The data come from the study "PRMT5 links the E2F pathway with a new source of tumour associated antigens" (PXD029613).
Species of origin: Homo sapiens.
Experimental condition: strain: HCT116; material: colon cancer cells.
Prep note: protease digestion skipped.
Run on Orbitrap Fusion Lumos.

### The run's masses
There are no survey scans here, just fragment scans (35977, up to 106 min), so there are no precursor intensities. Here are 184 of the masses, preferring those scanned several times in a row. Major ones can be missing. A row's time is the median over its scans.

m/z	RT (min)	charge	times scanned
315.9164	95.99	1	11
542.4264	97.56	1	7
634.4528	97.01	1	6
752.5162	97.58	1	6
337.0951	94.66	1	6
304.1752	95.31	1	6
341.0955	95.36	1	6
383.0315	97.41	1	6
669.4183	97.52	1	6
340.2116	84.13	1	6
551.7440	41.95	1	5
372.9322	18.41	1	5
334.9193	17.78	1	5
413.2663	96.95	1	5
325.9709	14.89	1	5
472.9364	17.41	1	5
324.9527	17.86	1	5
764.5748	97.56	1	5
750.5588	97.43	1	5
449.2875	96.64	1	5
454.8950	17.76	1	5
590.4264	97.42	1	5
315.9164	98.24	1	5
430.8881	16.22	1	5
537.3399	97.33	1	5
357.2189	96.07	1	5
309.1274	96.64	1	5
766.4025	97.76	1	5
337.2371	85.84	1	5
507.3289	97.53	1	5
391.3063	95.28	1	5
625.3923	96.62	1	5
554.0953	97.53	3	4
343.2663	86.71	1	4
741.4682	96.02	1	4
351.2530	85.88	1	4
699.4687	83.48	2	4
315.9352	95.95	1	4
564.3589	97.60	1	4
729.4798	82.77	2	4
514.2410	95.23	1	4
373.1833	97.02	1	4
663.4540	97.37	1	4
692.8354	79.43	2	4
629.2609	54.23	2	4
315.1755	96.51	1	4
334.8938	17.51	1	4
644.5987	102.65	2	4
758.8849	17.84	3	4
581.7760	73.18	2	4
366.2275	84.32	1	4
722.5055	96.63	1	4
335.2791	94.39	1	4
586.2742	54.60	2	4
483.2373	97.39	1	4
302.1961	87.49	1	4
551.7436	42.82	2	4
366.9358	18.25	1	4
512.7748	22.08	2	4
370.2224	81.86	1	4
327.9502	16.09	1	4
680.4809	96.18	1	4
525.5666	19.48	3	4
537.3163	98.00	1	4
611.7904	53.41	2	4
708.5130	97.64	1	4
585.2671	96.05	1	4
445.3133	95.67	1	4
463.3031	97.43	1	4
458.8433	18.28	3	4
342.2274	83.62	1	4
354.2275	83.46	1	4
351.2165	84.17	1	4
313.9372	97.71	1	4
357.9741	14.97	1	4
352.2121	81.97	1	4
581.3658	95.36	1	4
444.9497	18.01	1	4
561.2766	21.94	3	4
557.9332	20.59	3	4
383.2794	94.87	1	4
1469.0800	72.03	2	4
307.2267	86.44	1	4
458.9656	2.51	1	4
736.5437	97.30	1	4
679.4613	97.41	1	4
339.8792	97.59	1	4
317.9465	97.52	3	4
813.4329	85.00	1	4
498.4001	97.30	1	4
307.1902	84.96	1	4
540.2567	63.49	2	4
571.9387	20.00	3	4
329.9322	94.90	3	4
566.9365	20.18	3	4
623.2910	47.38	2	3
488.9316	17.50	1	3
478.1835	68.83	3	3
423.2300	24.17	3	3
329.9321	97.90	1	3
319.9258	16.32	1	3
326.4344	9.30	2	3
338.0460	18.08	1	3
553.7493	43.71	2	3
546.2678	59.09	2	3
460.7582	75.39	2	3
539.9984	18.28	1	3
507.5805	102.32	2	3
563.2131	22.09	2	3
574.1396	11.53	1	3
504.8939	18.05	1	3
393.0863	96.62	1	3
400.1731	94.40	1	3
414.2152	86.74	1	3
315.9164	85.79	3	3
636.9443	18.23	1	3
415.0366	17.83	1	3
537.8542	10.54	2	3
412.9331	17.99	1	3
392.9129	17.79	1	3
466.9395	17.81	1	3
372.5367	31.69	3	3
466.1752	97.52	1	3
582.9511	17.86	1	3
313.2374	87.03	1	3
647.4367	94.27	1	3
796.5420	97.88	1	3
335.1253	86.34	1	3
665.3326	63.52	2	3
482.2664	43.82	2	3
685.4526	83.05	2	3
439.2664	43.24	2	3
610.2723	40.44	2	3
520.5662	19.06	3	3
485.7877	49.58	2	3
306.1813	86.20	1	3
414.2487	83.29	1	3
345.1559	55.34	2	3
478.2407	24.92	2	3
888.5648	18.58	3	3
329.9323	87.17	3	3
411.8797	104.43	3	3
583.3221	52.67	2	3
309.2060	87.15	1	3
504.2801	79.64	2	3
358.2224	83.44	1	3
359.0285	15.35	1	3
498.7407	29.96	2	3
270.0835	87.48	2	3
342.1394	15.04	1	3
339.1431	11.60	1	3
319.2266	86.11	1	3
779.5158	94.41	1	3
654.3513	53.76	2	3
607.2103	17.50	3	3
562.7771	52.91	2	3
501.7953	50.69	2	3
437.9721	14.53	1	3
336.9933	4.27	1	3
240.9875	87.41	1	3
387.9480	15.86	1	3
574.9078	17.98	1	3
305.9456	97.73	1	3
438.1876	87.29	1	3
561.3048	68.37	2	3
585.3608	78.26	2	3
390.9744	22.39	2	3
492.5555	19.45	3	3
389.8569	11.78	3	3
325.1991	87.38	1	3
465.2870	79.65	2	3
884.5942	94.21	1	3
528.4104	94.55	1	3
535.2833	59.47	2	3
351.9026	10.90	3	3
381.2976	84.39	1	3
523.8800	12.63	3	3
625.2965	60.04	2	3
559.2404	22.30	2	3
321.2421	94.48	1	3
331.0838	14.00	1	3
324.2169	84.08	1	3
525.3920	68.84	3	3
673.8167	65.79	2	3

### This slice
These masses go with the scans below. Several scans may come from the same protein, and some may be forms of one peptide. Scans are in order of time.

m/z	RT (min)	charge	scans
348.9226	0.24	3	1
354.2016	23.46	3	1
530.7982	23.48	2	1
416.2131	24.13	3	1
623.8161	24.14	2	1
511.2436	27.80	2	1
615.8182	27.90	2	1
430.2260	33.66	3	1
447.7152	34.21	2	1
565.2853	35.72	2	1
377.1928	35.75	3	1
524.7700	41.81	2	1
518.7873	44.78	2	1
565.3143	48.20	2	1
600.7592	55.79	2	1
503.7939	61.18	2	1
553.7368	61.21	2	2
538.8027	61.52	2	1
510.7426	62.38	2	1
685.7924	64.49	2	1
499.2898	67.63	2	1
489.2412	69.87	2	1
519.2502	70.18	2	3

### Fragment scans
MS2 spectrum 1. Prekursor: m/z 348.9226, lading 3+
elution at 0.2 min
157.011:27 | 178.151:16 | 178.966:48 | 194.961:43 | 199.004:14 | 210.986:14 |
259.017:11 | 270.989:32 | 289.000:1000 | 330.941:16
Call: none found

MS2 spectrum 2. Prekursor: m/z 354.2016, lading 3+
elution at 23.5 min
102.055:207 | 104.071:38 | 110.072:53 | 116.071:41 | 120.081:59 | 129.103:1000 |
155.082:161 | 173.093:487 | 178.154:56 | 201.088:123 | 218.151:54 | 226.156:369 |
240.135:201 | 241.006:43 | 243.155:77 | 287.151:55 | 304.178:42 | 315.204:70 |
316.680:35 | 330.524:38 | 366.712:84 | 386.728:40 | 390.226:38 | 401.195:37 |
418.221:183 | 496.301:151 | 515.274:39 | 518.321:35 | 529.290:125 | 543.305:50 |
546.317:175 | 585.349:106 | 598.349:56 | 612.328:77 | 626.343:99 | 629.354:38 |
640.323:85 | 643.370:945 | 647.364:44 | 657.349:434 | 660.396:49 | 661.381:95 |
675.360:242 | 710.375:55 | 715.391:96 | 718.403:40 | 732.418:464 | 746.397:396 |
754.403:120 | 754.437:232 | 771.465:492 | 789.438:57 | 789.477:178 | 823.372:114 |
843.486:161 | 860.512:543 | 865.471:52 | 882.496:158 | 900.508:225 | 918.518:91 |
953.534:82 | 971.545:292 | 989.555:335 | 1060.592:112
Call: AEKFRNPKA
ID confidence: 99%
From: Caspase recruitment domain-containing protein 19 (CARD19, Q96LW7)
Matched peaks: 218.151 y2+, 315.204 y3+, 585.349 y5+, 732.418 y6+, 366.712 y6++, 860.512 y7+, 989.555 y8+, 330.524 y8+++, 201.088 b2+, 316.680 b5++, 746.397 b6+, 971.545 b8+, 715.391 y6-NH3+, 843.486 y7-NH3+, 953.534 b8-H2O+, 173.093 a2+, 718.403 a6+, 1060.592 precursor+, 418.221 int FRN, 496.301 int RNPK, 515.274 int FRNP, 546.317 int KFRN, 102.055 imm. E, 120.081 imm. F

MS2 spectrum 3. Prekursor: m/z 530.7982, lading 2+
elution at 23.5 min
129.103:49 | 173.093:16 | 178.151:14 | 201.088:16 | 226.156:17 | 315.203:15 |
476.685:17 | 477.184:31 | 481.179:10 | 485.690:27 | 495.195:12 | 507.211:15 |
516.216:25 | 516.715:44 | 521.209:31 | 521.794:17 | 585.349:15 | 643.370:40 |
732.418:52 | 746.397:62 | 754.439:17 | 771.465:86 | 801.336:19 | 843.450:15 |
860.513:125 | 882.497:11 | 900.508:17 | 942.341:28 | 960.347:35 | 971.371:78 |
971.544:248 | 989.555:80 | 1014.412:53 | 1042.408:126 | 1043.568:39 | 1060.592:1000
Same neutral mass as scan 2, in a different charge state and at about the same time. Shared peaks include scan 2's b2+, b6+, b8+, y3+, y5+, y6+, y7+ and y8+.
Call: AEKFRNPKA
ID confidence: 99%
From: Caspase recruitment domain-containing protein 19 (CARD19, Q96LW7)
Matched peaks: 315.203 y3+, 585.349 y5+, 732.418 y6+, 860.513 y7+, 989.555 y8+, 201.088 b2+, 746.397 b6+, 843.450 b7+, 971.544 b8+, 173.093 a2+, 521.794 precursor-H2O++, 1060.592 precursor+

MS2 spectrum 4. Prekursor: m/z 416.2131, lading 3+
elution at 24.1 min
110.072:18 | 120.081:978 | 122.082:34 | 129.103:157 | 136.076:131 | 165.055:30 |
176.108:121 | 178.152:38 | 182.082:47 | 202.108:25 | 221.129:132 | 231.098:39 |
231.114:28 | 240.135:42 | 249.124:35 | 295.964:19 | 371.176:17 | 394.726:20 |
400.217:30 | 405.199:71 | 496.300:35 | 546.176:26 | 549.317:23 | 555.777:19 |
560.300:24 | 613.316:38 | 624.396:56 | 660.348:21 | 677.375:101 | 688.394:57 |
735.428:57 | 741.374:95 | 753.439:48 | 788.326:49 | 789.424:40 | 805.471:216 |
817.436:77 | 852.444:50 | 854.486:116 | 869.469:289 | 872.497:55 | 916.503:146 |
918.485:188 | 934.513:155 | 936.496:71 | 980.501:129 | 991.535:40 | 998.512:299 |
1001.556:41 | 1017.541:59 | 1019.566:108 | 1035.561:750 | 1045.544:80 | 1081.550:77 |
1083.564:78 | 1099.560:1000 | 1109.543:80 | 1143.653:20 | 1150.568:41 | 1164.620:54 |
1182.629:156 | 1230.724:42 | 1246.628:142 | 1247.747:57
Call: FTEKQRM[Oxidation]KY
ID confidence: 99%
From: Ankyrin repeat domain-containing protein 18A (ANKRD18A, Q8IVF6)
Matched peaks: 182.082 y1+, 613.316 y4+, 741.374 y5+, 869.469 y6+, 998.512 y7+, 1099.560 y8+, 249.124 b2+, 549.317 y4-CH4SO+, 677.375 y5-CH4SO+, 805.471 y6-CH4SO+, 852.444 y6-NH3+, 934.513 y7-CH4SO+, 980.501 y7-H2O+, 1035.561 y8-CH4SO+, 1081.550 y8-H2O+, 231.114 b2-H2O+, 1001.556 b8-CH4SO+, 221.129 a2+, 1246.628 precursor+, 231.098 int TE, 560.300 int KQRM[Oxidation], 120.081 imm. F, 136.076 imm. Y

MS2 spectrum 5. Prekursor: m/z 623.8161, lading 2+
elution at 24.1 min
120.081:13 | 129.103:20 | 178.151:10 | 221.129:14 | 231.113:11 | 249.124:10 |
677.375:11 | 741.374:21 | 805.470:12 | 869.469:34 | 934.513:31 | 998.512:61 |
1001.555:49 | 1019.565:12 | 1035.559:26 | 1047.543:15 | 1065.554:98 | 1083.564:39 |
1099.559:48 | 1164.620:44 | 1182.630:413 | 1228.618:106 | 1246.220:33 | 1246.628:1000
The same neutral mass as scan 4, at another charge and at about the same time. The peaks in common include scan 4's b2+, y5+, y6+, y7+ and y8+.
Call: FTEKQRM[Oxidation]KY
ID confidence: 99%
From: Ankyrin repeat domain-containing protein 18A (ANKRD18A, Q8IVF6)
Matched peaks: 741.374 y5+, 869.469 y6+, 998.512 y7+, 1099.559 y8+, 249.124 b2+, 1065.554 b8+, 677.375 y5-CH4SO+, 805.470 y6-CH4SO+, 934.513 y7-CH4SO+, 1035.559 y8-CH4SO+, 231.113 b2-H2O+, 1001.555 b8-CH4SO+, 1047.543 b8-H2O+, 221.129 a2+, 1246.628 precursor+, 120.081 imm. F

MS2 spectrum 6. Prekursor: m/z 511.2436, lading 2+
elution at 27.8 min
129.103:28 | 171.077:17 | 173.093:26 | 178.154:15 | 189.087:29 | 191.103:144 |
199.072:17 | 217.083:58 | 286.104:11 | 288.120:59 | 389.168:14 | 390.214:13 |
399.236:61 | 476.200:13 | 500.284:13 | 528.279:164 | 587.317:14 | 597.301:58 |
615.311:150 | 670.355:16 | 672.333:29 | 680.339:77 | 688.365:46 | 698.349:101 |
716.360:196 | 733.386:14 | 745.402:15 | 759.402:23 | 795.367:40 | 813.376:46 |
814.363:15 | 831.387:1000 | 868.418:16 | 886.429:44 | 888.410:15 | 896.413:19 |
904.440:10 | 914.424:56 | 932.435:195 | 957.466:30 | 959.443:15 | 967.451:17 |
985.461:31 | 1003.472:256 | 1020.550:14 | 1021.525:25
Call: REIESTDTA
ID confidence: 99%
From: Exocyst complex component 6B (EXOC6B, Q9Y2D4)
Matched peaks: 191.103 y2+, 399.236 b3+, 528.279 b4+, 615.311 b5+, 716.360 b6+, 831.387 b7+, 932.435 b8+, 173.093 y2-H2O+, 288.120 y3-H2O+, 389.168 y4-H2O+, 476.200 y5-H2O+, 597.301 b5-H2O+, 698.349 b6-H2O+, 813.376 b7-H2O+, 814.363 b7-NH3+, 914.424 b8-H2O+, 500.284 a4+, 587.317 a5+, 688.365 a6+, 904.440 a8+, 171.077 int ST-H2O, 189.087 int ST, 199.072 int ES-H2O, 217.083 int ES

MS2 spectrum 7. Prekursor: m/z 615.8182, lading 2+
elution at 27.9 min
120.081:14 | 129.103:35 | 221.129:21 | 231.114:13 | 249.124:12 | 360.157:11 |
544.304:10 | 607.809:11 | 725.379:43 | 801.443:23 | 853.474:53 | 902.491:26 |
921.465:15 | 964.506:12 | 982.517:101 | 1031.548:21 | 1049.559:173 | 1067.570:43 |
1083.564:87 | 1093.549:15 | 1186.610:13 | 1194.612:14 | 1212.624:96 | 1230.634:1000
Relative to scan 4, this peptide measures about 16.00 Da lighter. The peaks in common include scan 4's b2+. Moved by the same mass: that scan's y5+ to 725.379, y6+ to 853.474, y7+ to 982.517, y8+ to 1083.564.
Call: FTEKQRMKY
ID confidence: 99%
From: Ankyrin repeat domain-containing protein 18A (ANKRD18A, Q8IVF6)
Matched peaks: 725.379 y5+, 853.474 y6+, 982.517 y7+, 1083.564 y8+, 249.124 b2+, 921.465 b7+, 1049.559 b8+, 964.506 y7-H2O+, 231.114 b2-H2O+, 360.157 b3-H2O+, 1031.548 b8-H2O+, 221.129 a2+, 1230.634 precursor+, 544.304 int KQRM, 120.081 imm. F

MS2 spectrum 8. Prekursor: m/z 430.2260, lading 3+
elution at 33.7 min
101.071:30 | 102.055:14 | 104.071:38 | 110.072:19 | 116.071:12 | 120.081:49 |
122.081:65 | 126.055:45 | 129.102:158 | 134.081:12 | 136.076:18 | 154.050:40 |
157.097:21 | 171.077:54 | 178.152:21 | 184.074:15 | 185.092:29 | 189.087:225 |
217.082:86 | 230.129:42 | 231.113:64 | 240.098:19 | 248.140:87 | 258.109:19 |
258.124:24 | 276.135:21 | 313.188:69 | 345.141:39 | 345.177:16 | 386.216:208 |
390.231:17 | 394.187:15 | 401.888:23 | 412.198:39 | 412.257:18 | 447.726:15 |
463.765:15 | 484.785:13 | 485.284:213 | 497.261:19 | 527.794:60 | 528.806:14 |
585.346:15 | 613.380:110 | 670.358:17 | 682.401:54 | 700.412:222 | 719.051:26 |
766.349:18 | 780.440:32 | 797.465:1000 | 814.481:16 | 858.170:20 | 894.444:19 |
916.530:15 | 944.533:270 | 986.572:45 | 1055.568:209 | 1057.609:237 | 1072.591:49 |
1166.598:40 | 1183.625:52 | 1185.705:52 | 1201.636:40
Call: SEQFPSKVGGRP
ID confidence: 99%
From: Programmed cell death protein 2 (PDCD2, Q16342)
Matched peaks: 116.071 y1+, 386.216 y4+, 485.284 y5+, 613.380 y6+, 700.412 y7+, 797.465 y8+, 944.533 y9+, 1072.591 y10+, 1201.636 y11+, 217.082 b2+, 345.141 b3+, 682.401 y7-H2O+, 780.440 y8-NH3+, 390.231 y8-H2O++, 463.765 y9-H2O++, 1055.568 y10-NH3+, 527.794 y10-H2O++, 1183.625 y11-H2O+, 394.187 b7-NH3++, 189.087 a2+, 129.102 int VG-CO, 157.097 int VG, 185.092 int PS, 240.098 int EQ-H2O, 248.140 int QF-CO, 258.109 int EQ, 276.135 int QF, 313.188 int PSK, 412.257 int PSKV, 101.071 imm. Q, 102.055 imm. E, 120.081 imm. F

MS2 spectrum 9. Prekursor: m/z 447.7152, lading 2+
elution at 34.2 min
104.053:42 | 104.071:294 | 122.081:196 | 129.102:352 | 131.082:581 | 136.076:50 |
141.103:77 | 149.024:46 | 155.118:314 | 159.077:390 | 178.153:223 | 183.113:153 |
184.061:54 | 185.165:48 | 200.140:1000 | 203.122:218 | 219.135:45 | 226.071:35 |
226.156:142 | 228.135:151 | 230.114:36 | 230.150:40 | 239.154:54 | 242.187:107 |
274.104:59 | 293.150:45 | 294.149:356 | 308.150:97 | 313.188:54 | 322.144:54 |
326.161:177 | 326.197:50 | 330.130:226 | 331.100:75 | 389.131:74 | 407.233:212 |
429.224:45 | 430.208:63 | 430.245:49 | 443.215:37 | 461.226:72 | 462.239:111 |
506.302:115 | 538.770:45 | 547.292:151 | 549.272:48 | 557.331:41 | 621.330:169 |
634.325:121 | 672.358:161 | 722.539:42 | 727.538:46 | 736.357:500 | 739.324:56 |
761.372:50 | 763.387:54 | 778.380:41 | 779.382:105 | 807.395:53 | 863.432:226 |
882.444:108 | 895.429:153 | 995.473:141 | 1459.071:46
Call: SADDVIKM[Oxidation]
ID confidence: 99%
From: Kinesin-like protein KIF2C (KIF2C, Q99661)
Matched peaks: 294.149 y2+, 407.233 y3+, 506.302 y4+, 621.330 y5+, 736.357 y6+, 807.395 y7+, 159.077 b2+, 274.104 b3+, 389.131 b4+, 230.150 y2-CH4SO+, 557.331 y5-CH4SO+, 672.358 y6-CH4SO+, 131.082 a2+, 330.130 int DDV, 443.215 int DDVI, 104.053 imm. M

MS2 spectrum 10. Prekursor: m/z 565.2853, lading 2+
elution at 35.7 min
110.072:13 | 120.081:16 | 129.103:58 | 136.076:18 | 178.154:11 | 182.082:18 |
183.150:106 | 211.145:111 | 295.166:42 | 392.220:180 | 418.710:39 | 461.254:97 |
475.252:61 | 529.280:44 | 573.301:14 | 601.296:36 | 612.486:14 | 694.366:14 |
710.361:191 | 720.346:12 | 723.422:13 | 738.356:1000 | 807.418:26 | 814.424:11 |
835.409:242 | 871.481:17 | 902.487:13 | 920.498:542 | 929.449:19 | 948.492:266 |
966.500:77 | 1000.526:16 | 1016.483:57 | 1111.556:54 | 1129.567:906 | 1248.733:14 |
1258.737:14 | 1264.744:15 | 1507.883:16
Call: LSDREHPLY
ID confidence: 99%
From: Ras association domain-containing protein 3 (RASSF3, Q86WH2)
Matched peaks: 182.082 y1+, 295.166 y2+, 392.220 y3+, 529.280 y4+, 814.424 y6+, 929.449 y7+, 1016.483 y8+, 601.296 b5+, 738.356 b6+, 835.409 b7+, 948.492 b8+, 720.346 b6-H2O+, 573.301 a5+, 710.361 a6+, 807.418 a7+, 920.498 a8+, 1129.567 precursor+, 183.150 int PL-CO, 211.145 int PL, 110.072 imm. H, 136.076 imm. Y

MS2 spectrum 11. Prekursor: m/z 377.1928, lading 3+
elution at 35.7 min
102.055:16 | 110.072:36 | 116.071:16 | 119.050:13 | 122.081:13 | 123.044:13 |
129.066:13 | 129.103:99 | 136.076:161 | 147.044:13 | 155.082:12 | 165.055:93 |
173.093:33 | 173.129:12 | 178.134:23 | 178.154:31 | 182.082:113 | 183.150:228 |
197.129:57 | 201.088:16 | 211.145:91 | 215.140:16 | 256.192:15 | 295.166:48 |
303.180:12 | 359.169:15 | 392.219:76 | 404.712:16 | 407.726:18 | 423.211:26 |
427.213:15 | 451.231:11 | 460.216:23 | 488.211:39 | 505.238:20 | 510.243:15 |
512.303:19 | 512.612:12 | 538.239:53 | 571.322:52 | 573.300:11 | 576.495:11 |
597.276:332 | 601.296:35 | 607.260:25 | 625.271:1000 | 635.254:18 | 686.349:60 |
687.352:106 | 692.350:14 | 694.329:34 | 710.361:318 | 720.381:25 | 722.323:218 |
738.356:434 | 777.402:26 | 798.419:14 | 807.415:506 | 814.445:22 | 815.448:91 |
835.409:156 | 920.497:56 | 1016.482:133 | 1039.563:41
Same neutral mass as scan 10, in a different charge state and at about the same time. Recurring here: scan 10's b5+, b6+, b7+, y1+, y2+, y3+ and y8+.
Call: LSDREHPLY
ID confidence: 99%
From: Ras association domain-containing protein 3 (RASSF3, Q86WH2)
Matched peaks: 182.082 y1+, 295.166 y2+, 392.219 y3+, 1016.482 y8+, 601.296 b5+, 738.356 b6+, 835.409 b7+, 173.129 a2+, 573.300 a5+, 710.361 a6+, 807.415 a7+, 359.169 int SDR, 423.211 int REH, 488.211 int SDRE, 538.239 int DREH, 102.055 imm. E, 110.072 imm. H, 136.076 imm. Y

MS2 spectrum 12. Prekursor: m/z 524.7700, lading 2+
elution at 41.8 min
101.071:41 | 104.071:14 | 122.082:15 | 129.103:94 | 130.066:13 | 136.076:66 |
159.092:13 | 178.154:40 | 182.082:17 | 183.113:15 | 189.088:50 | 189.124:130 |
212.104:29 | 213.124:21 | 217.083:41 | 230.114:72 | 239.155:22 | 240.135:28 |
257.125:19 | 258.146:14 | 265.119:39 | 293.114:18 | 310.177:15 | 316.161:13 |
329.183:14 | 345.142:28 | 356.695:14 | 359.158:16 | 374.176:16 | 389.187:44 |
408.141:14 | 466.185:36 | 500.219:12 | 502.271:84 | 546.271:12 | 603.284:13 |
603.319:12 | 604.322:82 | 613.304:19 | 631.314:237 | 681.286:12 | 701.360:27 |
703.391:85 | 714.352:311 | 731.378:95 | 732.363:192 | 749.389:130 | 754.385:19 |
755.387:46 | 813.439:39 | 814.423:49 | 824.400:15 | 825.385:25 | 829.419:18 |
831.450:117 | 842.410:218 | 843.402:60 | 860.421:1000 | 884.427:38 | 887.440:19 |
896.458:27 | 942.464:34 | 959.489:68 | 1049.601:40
Call: KEMLETQVA
ID confidence: 99%
From: Centromere protein F (CENPF, P49454)
Matched peaks: 189.124 y2+, 258.146 b2+, 389.187 b3+, 502.271 b4+, 631.314 b5+, 316.161 b5++, 732.363 b6+, 860.421 b7+, 959.489 b8+, 240.135 b2-H2O+, 613.304 b5-H2O+, 714.352 b6-H2O+, 842.410 b7-H2O+, 843.402 b7-NH3+, 942.464 b8-NH3+, 603.319 a5+, 212.104 int TQ-H2O, 230.114 int TQ, 329.183 int TQV, 359.158 int ETQ, 374.176 int EML, 101.071 imm. Q
Looks chimeric with: SEQVTRWAA, charge 2, m/z 524.26; its peaks: 217.083 b2+, 345.142 b3+, 604.322 y5+, 701.360 b6+, 703.391 y6+, 831.450 y7+, 887.440 b7+

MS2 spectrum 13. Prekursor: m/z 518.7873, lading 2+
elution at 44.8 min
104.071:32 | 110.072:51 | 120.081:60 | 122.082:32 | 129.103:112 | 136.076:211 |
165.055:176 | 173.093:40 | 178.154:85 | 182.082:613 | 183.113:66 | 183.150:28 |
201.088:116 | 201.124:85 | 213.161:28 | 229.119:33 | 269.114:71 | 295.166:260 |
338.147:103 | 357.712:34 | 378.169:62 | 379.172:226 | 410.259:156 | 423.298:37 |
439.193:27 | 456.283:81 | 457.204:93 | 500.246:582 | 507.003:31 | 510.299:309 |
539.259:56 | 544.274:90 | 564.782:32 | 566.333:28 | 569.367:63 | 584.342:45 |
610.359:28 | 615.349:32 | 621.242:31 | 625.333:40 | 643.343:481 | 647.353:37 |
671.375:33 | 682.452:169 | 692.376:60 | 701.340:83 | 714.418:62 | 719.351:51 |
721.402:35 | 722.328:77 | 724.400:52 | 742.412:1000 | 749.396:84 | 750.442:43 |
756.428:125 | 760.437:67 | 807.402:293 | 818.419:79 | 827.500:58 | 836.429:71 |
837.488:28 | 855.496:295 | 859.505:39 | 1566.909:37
Call: ASQKEVVLY
ID confidence: 99%
From: Cytoplasmic tRNA 2-thiolation protein 1 (CTU1, Q7Z7A3)
Matched peaks: 182.082 y1+, 295.166 y2+, 750.442 y6+, 544.274 b5+, 643.343 b6+, 742.412 b7+, 855.496 b8+, 625.333 b6-H2O+, 724.400 b7-H2O+, 837.488 b8-H2O+, 615.349 a6+, 714.418 a7+, 827.500 a8+, 201.124 int EV-CO, 213.161 int VL, 229.119 int EV, 456.283 int KEVV, 136.076 imm. Y

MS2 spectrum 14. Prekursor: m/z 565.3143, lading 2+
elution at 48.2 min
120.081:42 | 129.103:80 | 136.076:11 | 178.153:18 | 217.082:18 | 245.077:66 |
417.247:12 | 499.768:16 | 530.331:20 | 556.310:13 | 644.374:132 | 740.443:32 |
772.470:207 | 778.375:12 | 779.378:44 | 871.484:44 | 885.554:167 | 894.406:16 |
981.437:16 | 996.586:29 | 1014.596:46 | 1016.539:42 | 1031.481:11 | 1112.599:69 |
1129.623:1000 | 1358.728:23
Call: DEIKNLREL
ID confidence: 99%
From: LON peptidase N-terminal domain and RING finger protein 1 (LONRF1, Q17RB8)
Matched peaks: 417.247 y3+, 530.331 y4+, 644.374 y5+, 772.470 y6+, 885.554 y7+, 1014.596 y8+, 245.077 b2+, 499.768 b8++, 996.586 y8-H2O+, 217.082 a2+, 556.310 precursor-H2O++, 1129.623 precursor+

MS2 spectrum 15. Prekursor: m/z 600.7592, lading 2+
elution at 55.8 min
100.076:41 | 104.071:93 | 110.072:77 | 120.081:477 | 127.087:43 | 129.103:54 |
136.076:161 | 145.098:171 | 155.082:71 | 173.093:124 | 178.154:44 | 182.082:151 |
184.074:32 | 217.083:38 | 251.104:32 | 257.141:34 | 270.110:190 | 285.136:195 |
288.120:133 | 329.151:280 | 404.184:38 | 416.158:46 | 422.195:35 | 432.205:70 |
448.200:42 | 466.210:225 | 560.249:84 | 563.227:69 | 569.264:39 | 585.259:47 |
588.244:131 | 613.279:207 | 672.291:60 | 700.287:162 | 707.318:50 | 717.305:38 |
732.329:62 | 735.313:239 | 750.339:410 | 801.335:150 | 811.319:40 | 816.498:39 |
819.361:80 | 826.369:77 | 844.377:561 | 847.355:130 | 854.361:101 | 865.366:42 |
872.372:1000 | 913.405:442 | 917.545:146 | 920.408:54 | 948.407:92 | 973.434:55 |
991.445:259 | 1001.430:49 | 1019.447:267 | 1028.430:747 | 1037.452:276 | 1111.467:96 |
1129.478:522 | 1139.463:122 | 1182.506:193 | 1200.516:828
Call: ATDYHFHFY
ID confidence: 99%
From: Myelin regulatory factor (MYRF, Q9Y2G1)
Matched peaks: 182.082 y1+, 329.151 y2+, 466.210 y3+, 613.279 y4+, 750.339 y5+, 913.405 y6+, 1028.430 y7+, 1129.478 y8+, 173.093 b2+, 288.120 b3+, 588.244 b5+, 735.313 b6+, 872.372 b7+, 1019.447 b8+, 448.200 y3-H2O+, 1111.467 y8-H2O+, 155.082 b2-H2O+, 270.110 b3-H2O+, 717.305 b6-H2O+, 854.361 b7-H2O+, 1001.430 b8-H2O+, 145.098 a2+, 560.249 a5+, 707.318 a6+, 844.377 a7+, 991.445 a8+, 1200.516 precursor+, 217.083 int TD, 257.141 int HF-CO, 285.136 int HF, 416.158 int DYH, 422.195 int HFH, 432.205 int FHF, 563.227 int DYHF, 569.264 int HFHF, 585.259 int YHFH, 110.072 imm. H, 120.081 imm. F, 136.076 imm. Y

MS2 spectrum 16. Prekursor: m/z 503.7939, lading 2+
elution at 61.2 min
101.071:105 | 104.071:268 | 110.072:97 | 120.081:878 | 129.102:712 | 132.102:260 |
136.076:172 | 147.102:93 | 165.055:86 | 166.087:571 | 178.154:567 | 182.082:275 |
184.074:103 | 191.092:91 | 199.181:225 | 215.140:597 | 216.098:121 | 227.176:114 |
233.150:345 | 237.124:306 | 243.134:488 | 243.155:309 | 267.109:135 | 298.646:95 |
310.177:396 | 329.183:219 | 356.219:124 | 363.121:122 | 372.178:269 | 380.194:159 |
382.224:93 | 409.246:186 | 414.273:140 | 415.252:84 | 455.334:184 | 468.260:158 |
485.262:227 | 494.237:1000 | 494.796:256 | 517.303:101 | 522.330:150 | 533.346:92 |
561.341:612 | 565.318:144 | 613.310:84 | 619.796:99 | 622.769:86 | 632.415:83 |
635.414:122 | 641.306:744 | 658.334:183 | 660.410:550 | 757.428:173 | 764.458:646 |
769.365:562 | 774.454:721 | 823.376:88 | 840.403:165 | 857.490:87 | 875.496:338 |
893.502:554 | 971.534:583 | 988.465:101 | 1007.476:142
Call: LEELIVKY
ID confidence: 99%
From: LON peptidase N-terminal domain and RING finger protein 1 (LONRF1, Q17RB8)
Matched peaks: 182.082 y1+, 310.177 y2+, 409.246 y3+, 522.330 y4+, 635.414 y5+, 764.458 y6+, 893.502 y7+, 243.134 b2+, 372.178 b3+, 485.262 b4+, 875.496 y7-H2O+, 215.140 a2+, 356.219 int ELI, 136.076 imm. Y

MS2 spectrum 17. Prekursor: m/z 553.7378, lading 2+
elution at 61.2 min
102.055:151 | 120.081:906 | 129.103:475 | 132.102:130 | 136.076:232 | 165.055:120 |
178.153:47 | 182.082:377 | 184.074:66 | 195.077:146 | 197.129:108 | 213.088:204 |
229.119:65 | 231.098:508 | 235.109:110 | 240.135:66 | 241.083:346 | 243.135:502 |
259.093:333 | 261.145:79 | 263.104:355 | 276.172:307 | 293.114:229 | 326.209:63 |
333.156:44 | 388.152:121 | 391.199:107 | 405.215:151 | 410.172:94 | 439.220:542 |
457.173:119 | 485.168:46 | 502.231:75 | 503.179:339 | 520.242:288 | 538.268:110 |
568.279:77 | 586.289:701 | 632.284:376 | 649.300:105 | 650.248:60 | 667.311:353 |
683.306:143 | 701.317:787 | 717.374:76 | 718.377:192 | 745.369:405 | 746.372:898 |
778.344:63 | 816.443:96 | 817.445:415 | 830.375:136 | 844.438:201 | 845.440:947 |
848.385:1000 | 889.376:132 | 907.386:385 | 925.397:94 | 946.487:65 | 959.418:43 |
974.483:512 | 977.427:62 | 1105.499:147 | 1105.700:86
Call: EEFDFKEY
ID confidence: 99%
From: Terminal uridylyltransferase 4 (TUT4, Q5TAX3)
Matched peaks: 182.082 y1+, 439.220 y3+, 586.289 y4+, 701.317 y5+, 848.385 y6+, 977.427 y7+, 259.093 b2+, 925.397 b7+, 293.114 y2-H2O+, 568.279 y4-H2O+, 683.306 y5-H2O+, 830.375 y6-H2O+, 959.418 y7-H2O+, 241.083 b2-H2O+, 388.152 b3-H2O+, 503.179 b4-H2O+, 650.248 b5-H2O+, 778.344 b6-H2O+, 907.386 b7-H2O+, 102.055 a1+, 231.098 a2+, 235.109 int FD-CO, 263.104 int FD, 276.172 int FK, 391.199 int DFK, 405.215 int FKE, 410.172 int FDF, 520.242 int DFKE, 538.268 int FDFK, 120.081 imm. F, 136.076 imm. Y

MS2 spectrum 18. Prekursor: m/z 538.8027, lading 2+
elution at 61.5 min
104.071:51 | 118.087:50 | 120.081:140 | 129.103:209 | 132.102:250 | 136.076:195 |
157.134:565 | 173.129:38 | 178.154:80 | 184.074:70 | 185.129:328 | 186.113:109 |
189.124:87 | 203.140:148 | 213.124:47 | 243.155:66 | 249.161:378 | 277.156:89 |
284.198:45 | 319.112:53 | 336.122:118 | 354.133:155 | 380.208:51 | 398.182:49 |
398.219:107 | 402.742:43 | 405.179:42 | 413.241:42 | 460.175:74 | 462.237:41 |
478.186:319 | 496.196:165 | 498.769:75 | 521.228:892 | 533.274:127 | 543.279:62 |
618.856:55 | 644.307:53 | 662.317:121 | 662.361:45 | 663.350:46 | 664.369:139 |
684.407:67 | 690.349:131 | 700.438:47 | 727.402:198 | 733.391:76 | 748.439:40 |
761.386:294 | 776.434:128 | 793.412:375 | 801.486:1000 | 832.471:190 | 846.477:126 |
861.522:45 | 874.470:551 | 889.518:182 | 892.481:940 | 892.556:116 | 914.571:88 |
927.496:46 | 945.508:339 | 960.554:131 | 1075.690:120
Call: ALVEKGEFAL
ID confidence: 99%
From: Centromere protein F (CENPF, P49454)
Matched peaks: 132.102 y1+, 203.140 y2+, 664.369 y6+, 793.412 y7+, 892.481 y8+, 185.129 b2+, 284.198 b3+, 413.241 b4+, 727.402 b7+, 874.470 b8+, 945.508 b9+, 927.496 b9-H2O+, 157.134 a2+, 846.477 a8+, 405.179 int GEFA, 462.237 int KGEF, 120.081 imm. F

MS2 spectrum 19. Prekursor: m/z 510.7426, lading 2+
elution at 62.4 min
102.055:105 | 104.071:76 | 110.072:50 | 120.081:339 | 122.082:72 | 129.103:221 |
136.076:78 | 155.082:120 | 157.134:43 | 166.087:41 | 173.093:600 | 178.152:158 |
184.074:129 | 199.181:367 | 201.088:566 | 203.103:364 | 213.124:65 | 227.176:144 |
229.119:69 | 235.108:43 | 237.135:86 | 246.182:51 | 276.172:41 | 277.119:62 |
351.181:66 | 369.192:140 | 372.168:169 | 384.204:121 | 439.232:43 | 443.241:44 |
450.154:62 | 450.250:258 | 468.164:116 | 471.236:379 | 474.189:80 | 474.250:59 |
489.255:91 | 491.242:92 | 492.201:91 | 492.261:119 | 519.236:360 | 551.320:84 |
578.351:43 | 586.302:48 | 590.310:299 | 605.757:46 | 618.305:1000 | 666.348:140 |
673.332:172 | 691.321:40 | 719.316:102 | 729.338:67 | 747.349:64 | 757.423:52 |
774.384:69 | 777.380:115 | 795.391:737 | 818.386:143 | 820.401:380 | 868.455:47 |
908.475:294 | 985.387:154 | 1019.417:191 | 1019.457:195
Call: AEFSFHVPS
ID confidence: 99%
From: Ester hydrolase C11orf54 (C11orf54, Q9H0W9)
Matched peaks: 203.103 y2+, 439.232 y4+, 586.302 y5+, 673.332 y6+, 820.401 y7+, 201.088 b2+, 719.316 b6+, 818.386 b7+, 173.093 a2+, 691.321 a6+, 372.168 int SFH, 384.204 int FHV, 471.236 int SFHV, 519.236 int FSFH, 102.055 imm. E, 110.072 imm. H, 120.081 imm. F

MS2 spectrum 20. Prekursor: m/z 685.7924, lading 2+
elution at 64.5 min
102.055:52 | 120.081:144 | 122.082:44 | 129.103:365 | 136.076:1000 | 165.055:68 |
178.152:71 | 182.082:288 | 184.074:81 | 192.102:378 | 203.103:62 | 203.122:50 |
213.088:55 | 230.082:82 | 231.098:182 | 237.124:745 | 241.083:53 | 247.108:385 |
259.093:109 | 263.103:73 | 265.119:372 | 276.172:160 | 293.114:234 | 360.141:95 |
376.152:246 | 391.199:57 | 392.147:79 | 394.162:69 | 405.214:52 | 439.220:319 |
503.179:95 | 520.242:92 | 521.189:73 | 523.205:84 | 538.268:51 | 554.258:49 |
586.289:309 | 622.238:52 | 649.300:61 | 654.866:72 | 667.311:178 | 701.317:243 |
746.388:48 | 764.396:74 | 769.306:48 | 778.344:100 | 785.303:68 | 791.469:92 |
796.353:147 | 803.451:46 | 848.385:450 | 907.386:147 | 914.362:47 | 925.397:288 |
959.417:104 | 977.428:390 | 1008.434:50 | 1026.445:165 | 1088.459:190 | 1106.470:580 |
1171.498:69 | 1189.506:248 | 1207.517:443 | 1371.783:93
Compared with scan 17, the neutral mass is about 264.11 Da heavier. Shared peaks include scan 17's y1+, y3+, y4+, y5+, y6+ and y7+. Shifted by that mass: that scan's b2+ to 523.205 (b4+ here), b7+ to 1189.506 (b9+ here).
Call: YTEEFDFKEY
ID confidence: 99%
From: Terminal uridylyltransferase 4 (TUT4, Q5TAX3)
Matched peaks: 182.082 y1+, 439.220 y3+, 586.289 y4+, 701.317 y5+, 848.385 y6+, 977.428 y7+, 1106.470 y8+, 1207.517 y9+, 265.119 b2+, 394.162 b3+, 523.205 b4+, 785.303 b6+, 1189.506 b9+, 293.114 y2-H2O+, 959.417 y7-H2O+, 1088.459 y8-H2O+, 247.108 b2-H2O+, 376.152 b3-H2O+, 914.362 b7-H2O+, 1171.498 b9-H2O+, 237.124 a2+, 203.103 int TE-CO, 213.088 int TE-H2O, 231.098 int TE, 241.083 int EE-H2O, 259.093 int EE, 263.103 int FD, 276.172 int FK, 360.141 int TEE, 391.199 int DFK, 392.147 int EFD, 405.214 int FKE, 520.242 int DFKE, 521.189 int EEFD, 538.268 int FDFK, 102.055 imm. E, 120.081 imm. F, 136.076 imm. Y

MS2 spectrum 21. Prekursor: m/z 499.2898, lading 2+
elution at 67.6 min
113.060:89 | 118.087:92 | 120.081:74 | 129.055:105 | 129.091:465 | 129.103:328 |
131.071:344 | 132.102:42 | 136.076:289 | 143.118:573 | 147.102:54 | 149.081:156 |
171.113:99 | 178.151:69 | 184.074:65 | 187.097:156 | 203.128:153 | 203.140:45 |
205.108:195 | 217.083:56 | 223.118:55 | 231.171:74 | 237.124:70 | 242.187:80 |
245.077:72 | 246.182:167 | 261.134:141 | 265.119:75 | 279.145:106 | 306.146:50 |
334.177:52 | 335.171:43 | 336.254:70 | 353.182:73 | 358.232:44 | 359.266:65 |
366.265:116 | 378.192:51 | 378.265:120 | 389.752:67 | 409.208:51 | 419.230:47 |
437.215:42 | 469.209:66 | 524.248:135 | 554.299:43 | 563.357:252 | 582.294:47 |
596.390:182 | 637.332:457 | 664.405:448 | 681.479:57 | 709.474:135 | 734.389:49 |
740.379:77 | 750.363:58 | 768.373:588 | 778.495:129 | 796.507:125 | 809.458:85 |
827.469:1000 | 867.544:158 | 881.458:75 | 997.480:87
Call: GIYTGFIKV
ID confidence: 99%
From: Ras association domain-containing protein 3 (RASSF3, Q86WH2)
Matched peaks: 118.087 y1+, 246.182 y2+, 359.266 y3+, 563.357 y5+, 664.405 y6+, 827.469 y7+, 171.113 b2+, 334.177 b3+, 809.458 y7-H2O+, 734.389 b7-H2O+, 143.118 a2+, 306.146 int TGF, 419.230 int TGFI, 469.209 int YTGF, 120.081 imm. F, 136.076 imm. Y
Looks chimeric with: SLHDAIMIV, charge 2, m/z 499.77; its peaks: 231.171 y2+, 524.248 b5+, 637.332 b6+, 768.373 b7+, 881.458 b8+

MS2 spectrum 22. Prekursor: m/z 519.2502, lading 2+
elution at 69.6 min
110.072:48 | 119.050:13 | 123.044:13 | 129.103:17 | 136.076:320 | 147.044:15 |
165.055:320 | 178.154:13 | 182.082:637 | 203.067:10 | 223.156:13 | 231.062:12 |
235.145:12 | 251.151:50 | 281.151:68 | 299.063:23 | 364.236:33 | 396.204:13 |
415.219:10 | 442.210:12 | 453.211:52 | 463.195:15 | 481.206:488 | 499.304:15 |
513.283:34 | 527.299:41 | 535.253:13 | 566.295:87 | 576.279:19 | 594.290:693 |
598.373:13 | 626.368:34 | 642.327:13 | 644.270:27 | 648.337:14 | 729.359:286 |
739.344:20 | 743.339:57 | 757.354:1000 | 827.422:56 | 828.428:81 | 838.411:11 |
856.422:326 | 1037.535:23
Call: DDIHIYVY
ID confidence: 99%
From: Spindlin-4 (SPIN4, Q56A73)
Matched peaks: 182.082 y1+, 281.151 y2+, 231.062 b2+, 481.206 b4+, 594.290 b5+, 757.354 b6+, 856.422 b7+, 463.195 b4-H2O+, 576.279 b5-H2O+, 739.344 b6-H2O+, 838.411 b7-H2O+, 203.067 a2+, 453.211 a4+, 566.295 a5+, 729.359 a6+, 828.428 a7+, 223.156 int IH-CO, 251.151 int IH, 364.236 int IHI, 513.283 int HIYV, 527.299 int IHIY, 110.072 imm. H, 136.076 imm. Y

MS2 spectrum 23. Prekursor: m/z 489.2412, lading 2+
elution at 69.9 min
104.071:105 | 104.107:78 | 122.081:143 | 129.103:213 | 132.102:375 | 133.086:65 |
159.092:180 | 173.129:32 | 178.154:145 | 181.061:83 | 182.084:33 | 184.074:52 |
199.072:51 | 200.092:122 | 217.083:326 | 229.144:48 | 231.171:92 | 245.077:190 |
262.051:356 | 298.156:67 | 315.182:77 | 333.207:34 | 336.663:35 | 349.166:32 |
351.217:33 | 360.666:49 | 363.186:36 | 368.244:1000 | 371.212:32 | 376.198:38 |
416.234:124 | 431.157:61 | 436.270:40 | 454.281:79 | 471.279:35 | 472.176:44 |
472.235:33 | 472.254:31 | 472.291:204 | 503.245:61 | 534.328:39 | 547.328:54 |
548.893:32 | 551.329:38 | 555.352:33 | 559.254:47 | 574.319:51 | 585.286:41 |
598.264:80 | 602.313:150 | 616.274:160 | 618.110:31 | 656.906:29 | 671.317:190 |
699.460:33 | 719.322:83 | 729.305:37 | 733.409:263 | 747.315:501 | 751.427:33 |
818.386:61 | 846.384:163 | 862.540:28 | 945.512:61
Call: DEWKGMVL
ID confidence: 99%
From: Spindlin-4 (SPIN4, Q56A73)
Matched peaks: 132.102 y1+, 231.171 y2+, 547.328 y5+, 733.409 y6+, 245.077 b2+, 431.157 b3+, 559.254 b4+, 616.274 b5+, 747.315 b6+, 846.384 b7+, 598.264 b5-H2O+, 729.305 b6-H2O+, 217.083 a2+, 719.322 a6+, 818.386 a7+, 416.234 int KGMV, 503.245 int WKGM, 159.092 imm. W

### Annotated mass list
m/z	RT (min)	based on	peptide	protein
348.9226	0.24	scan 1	unknown	-
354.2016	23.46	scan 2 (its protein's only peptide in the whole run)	AEKFRNPKA	CARD19 (rests on one peptide)
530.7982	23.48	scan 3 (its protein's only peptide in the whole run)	AEKFRNPKA	CARD19 (rests on one peptide)
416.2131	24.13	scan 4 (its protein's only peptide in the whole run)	FTEKQRM[Oxidation]KY	ANKRD18A (rests on one peptide)
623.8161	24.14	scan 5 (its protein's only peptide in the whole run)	FTEKQRM[Oxidation]KY	ANKRD18A (rests on one peptide)
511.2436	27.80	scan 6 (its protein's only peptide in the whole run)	REIESTDTA	EXOC6B (rests on one peptide)
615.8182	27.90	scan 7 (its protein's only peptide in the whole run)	FTEKQRMKY	ANKRD18A (rests on one peptide)
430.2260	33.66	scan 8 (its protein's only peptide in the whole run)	SEQFPSKVGGRP	PDCD2 (rests on one peptide)
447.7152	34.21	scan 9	SADDVIKM[Oxidation]	KIF2C
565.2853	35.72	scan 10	LSDREHPLY	RASSF3
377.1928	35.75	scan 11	LSDREHPLY	RASSF3
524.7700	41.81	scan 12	KEMLETQVA	CENPF
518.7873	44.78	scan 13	ASQKEVVLY	CTU1
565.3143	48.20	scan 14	DEIKNLREL	LONRF1
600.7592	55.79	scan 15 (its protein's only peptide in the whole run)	ATDYHFHFY	MYRF (rests on one peptide)
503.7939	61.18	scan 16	LEELIVKY	LONRF1
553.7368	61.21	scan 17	EEFDFKEY	TUT4
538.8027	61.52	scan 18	ALVEKGEFAL	CENPF
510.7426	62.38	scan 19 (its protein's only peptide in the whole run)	AEFSFHVPS	C11orf54 (rests on one peptide)
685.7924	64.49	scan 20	YTEEFDFKEY	TUT4
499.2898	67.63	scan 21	GIYTGFIKV	RASSF3
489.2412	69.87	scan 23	DEWKGMVL	SPIN4
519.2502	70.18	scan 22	DDIHIYVY	SPIN4

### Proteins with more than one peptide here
- Scans 10, 11 and 21: 2 peptides of Ras association domain-containing protein 3 (RASSF3, Q86WH2). These scans cover residues 77-85 and 158-166 of its 238 residues.
- Scans 12 and 18: 2 peptides of Centromere protein F (CENPF, P49454). These scans cover residues 2096-2105 and 2878-2886 of its 3114 residues.
- Scans 14 and 16: 2 peptides of LON peptidase N-terminal domain and RING finger protein 1 (LONRF1, Q17RB8). These scans cover residues 535-542 and 675-683 of its 773 residues.
- Scans 17 and 20: 2 peptides of Terminal uridylyltransferase 4 (TUT4, Q5TAX3). These scans cover residues 1196-1205 of its 1644 residues.
- Scans 22 and 23: 2 peptides of Spindlin-4 (SPIN4, Q56A73). These scans cover residues 135-142 and 236-243 of its 249 residues.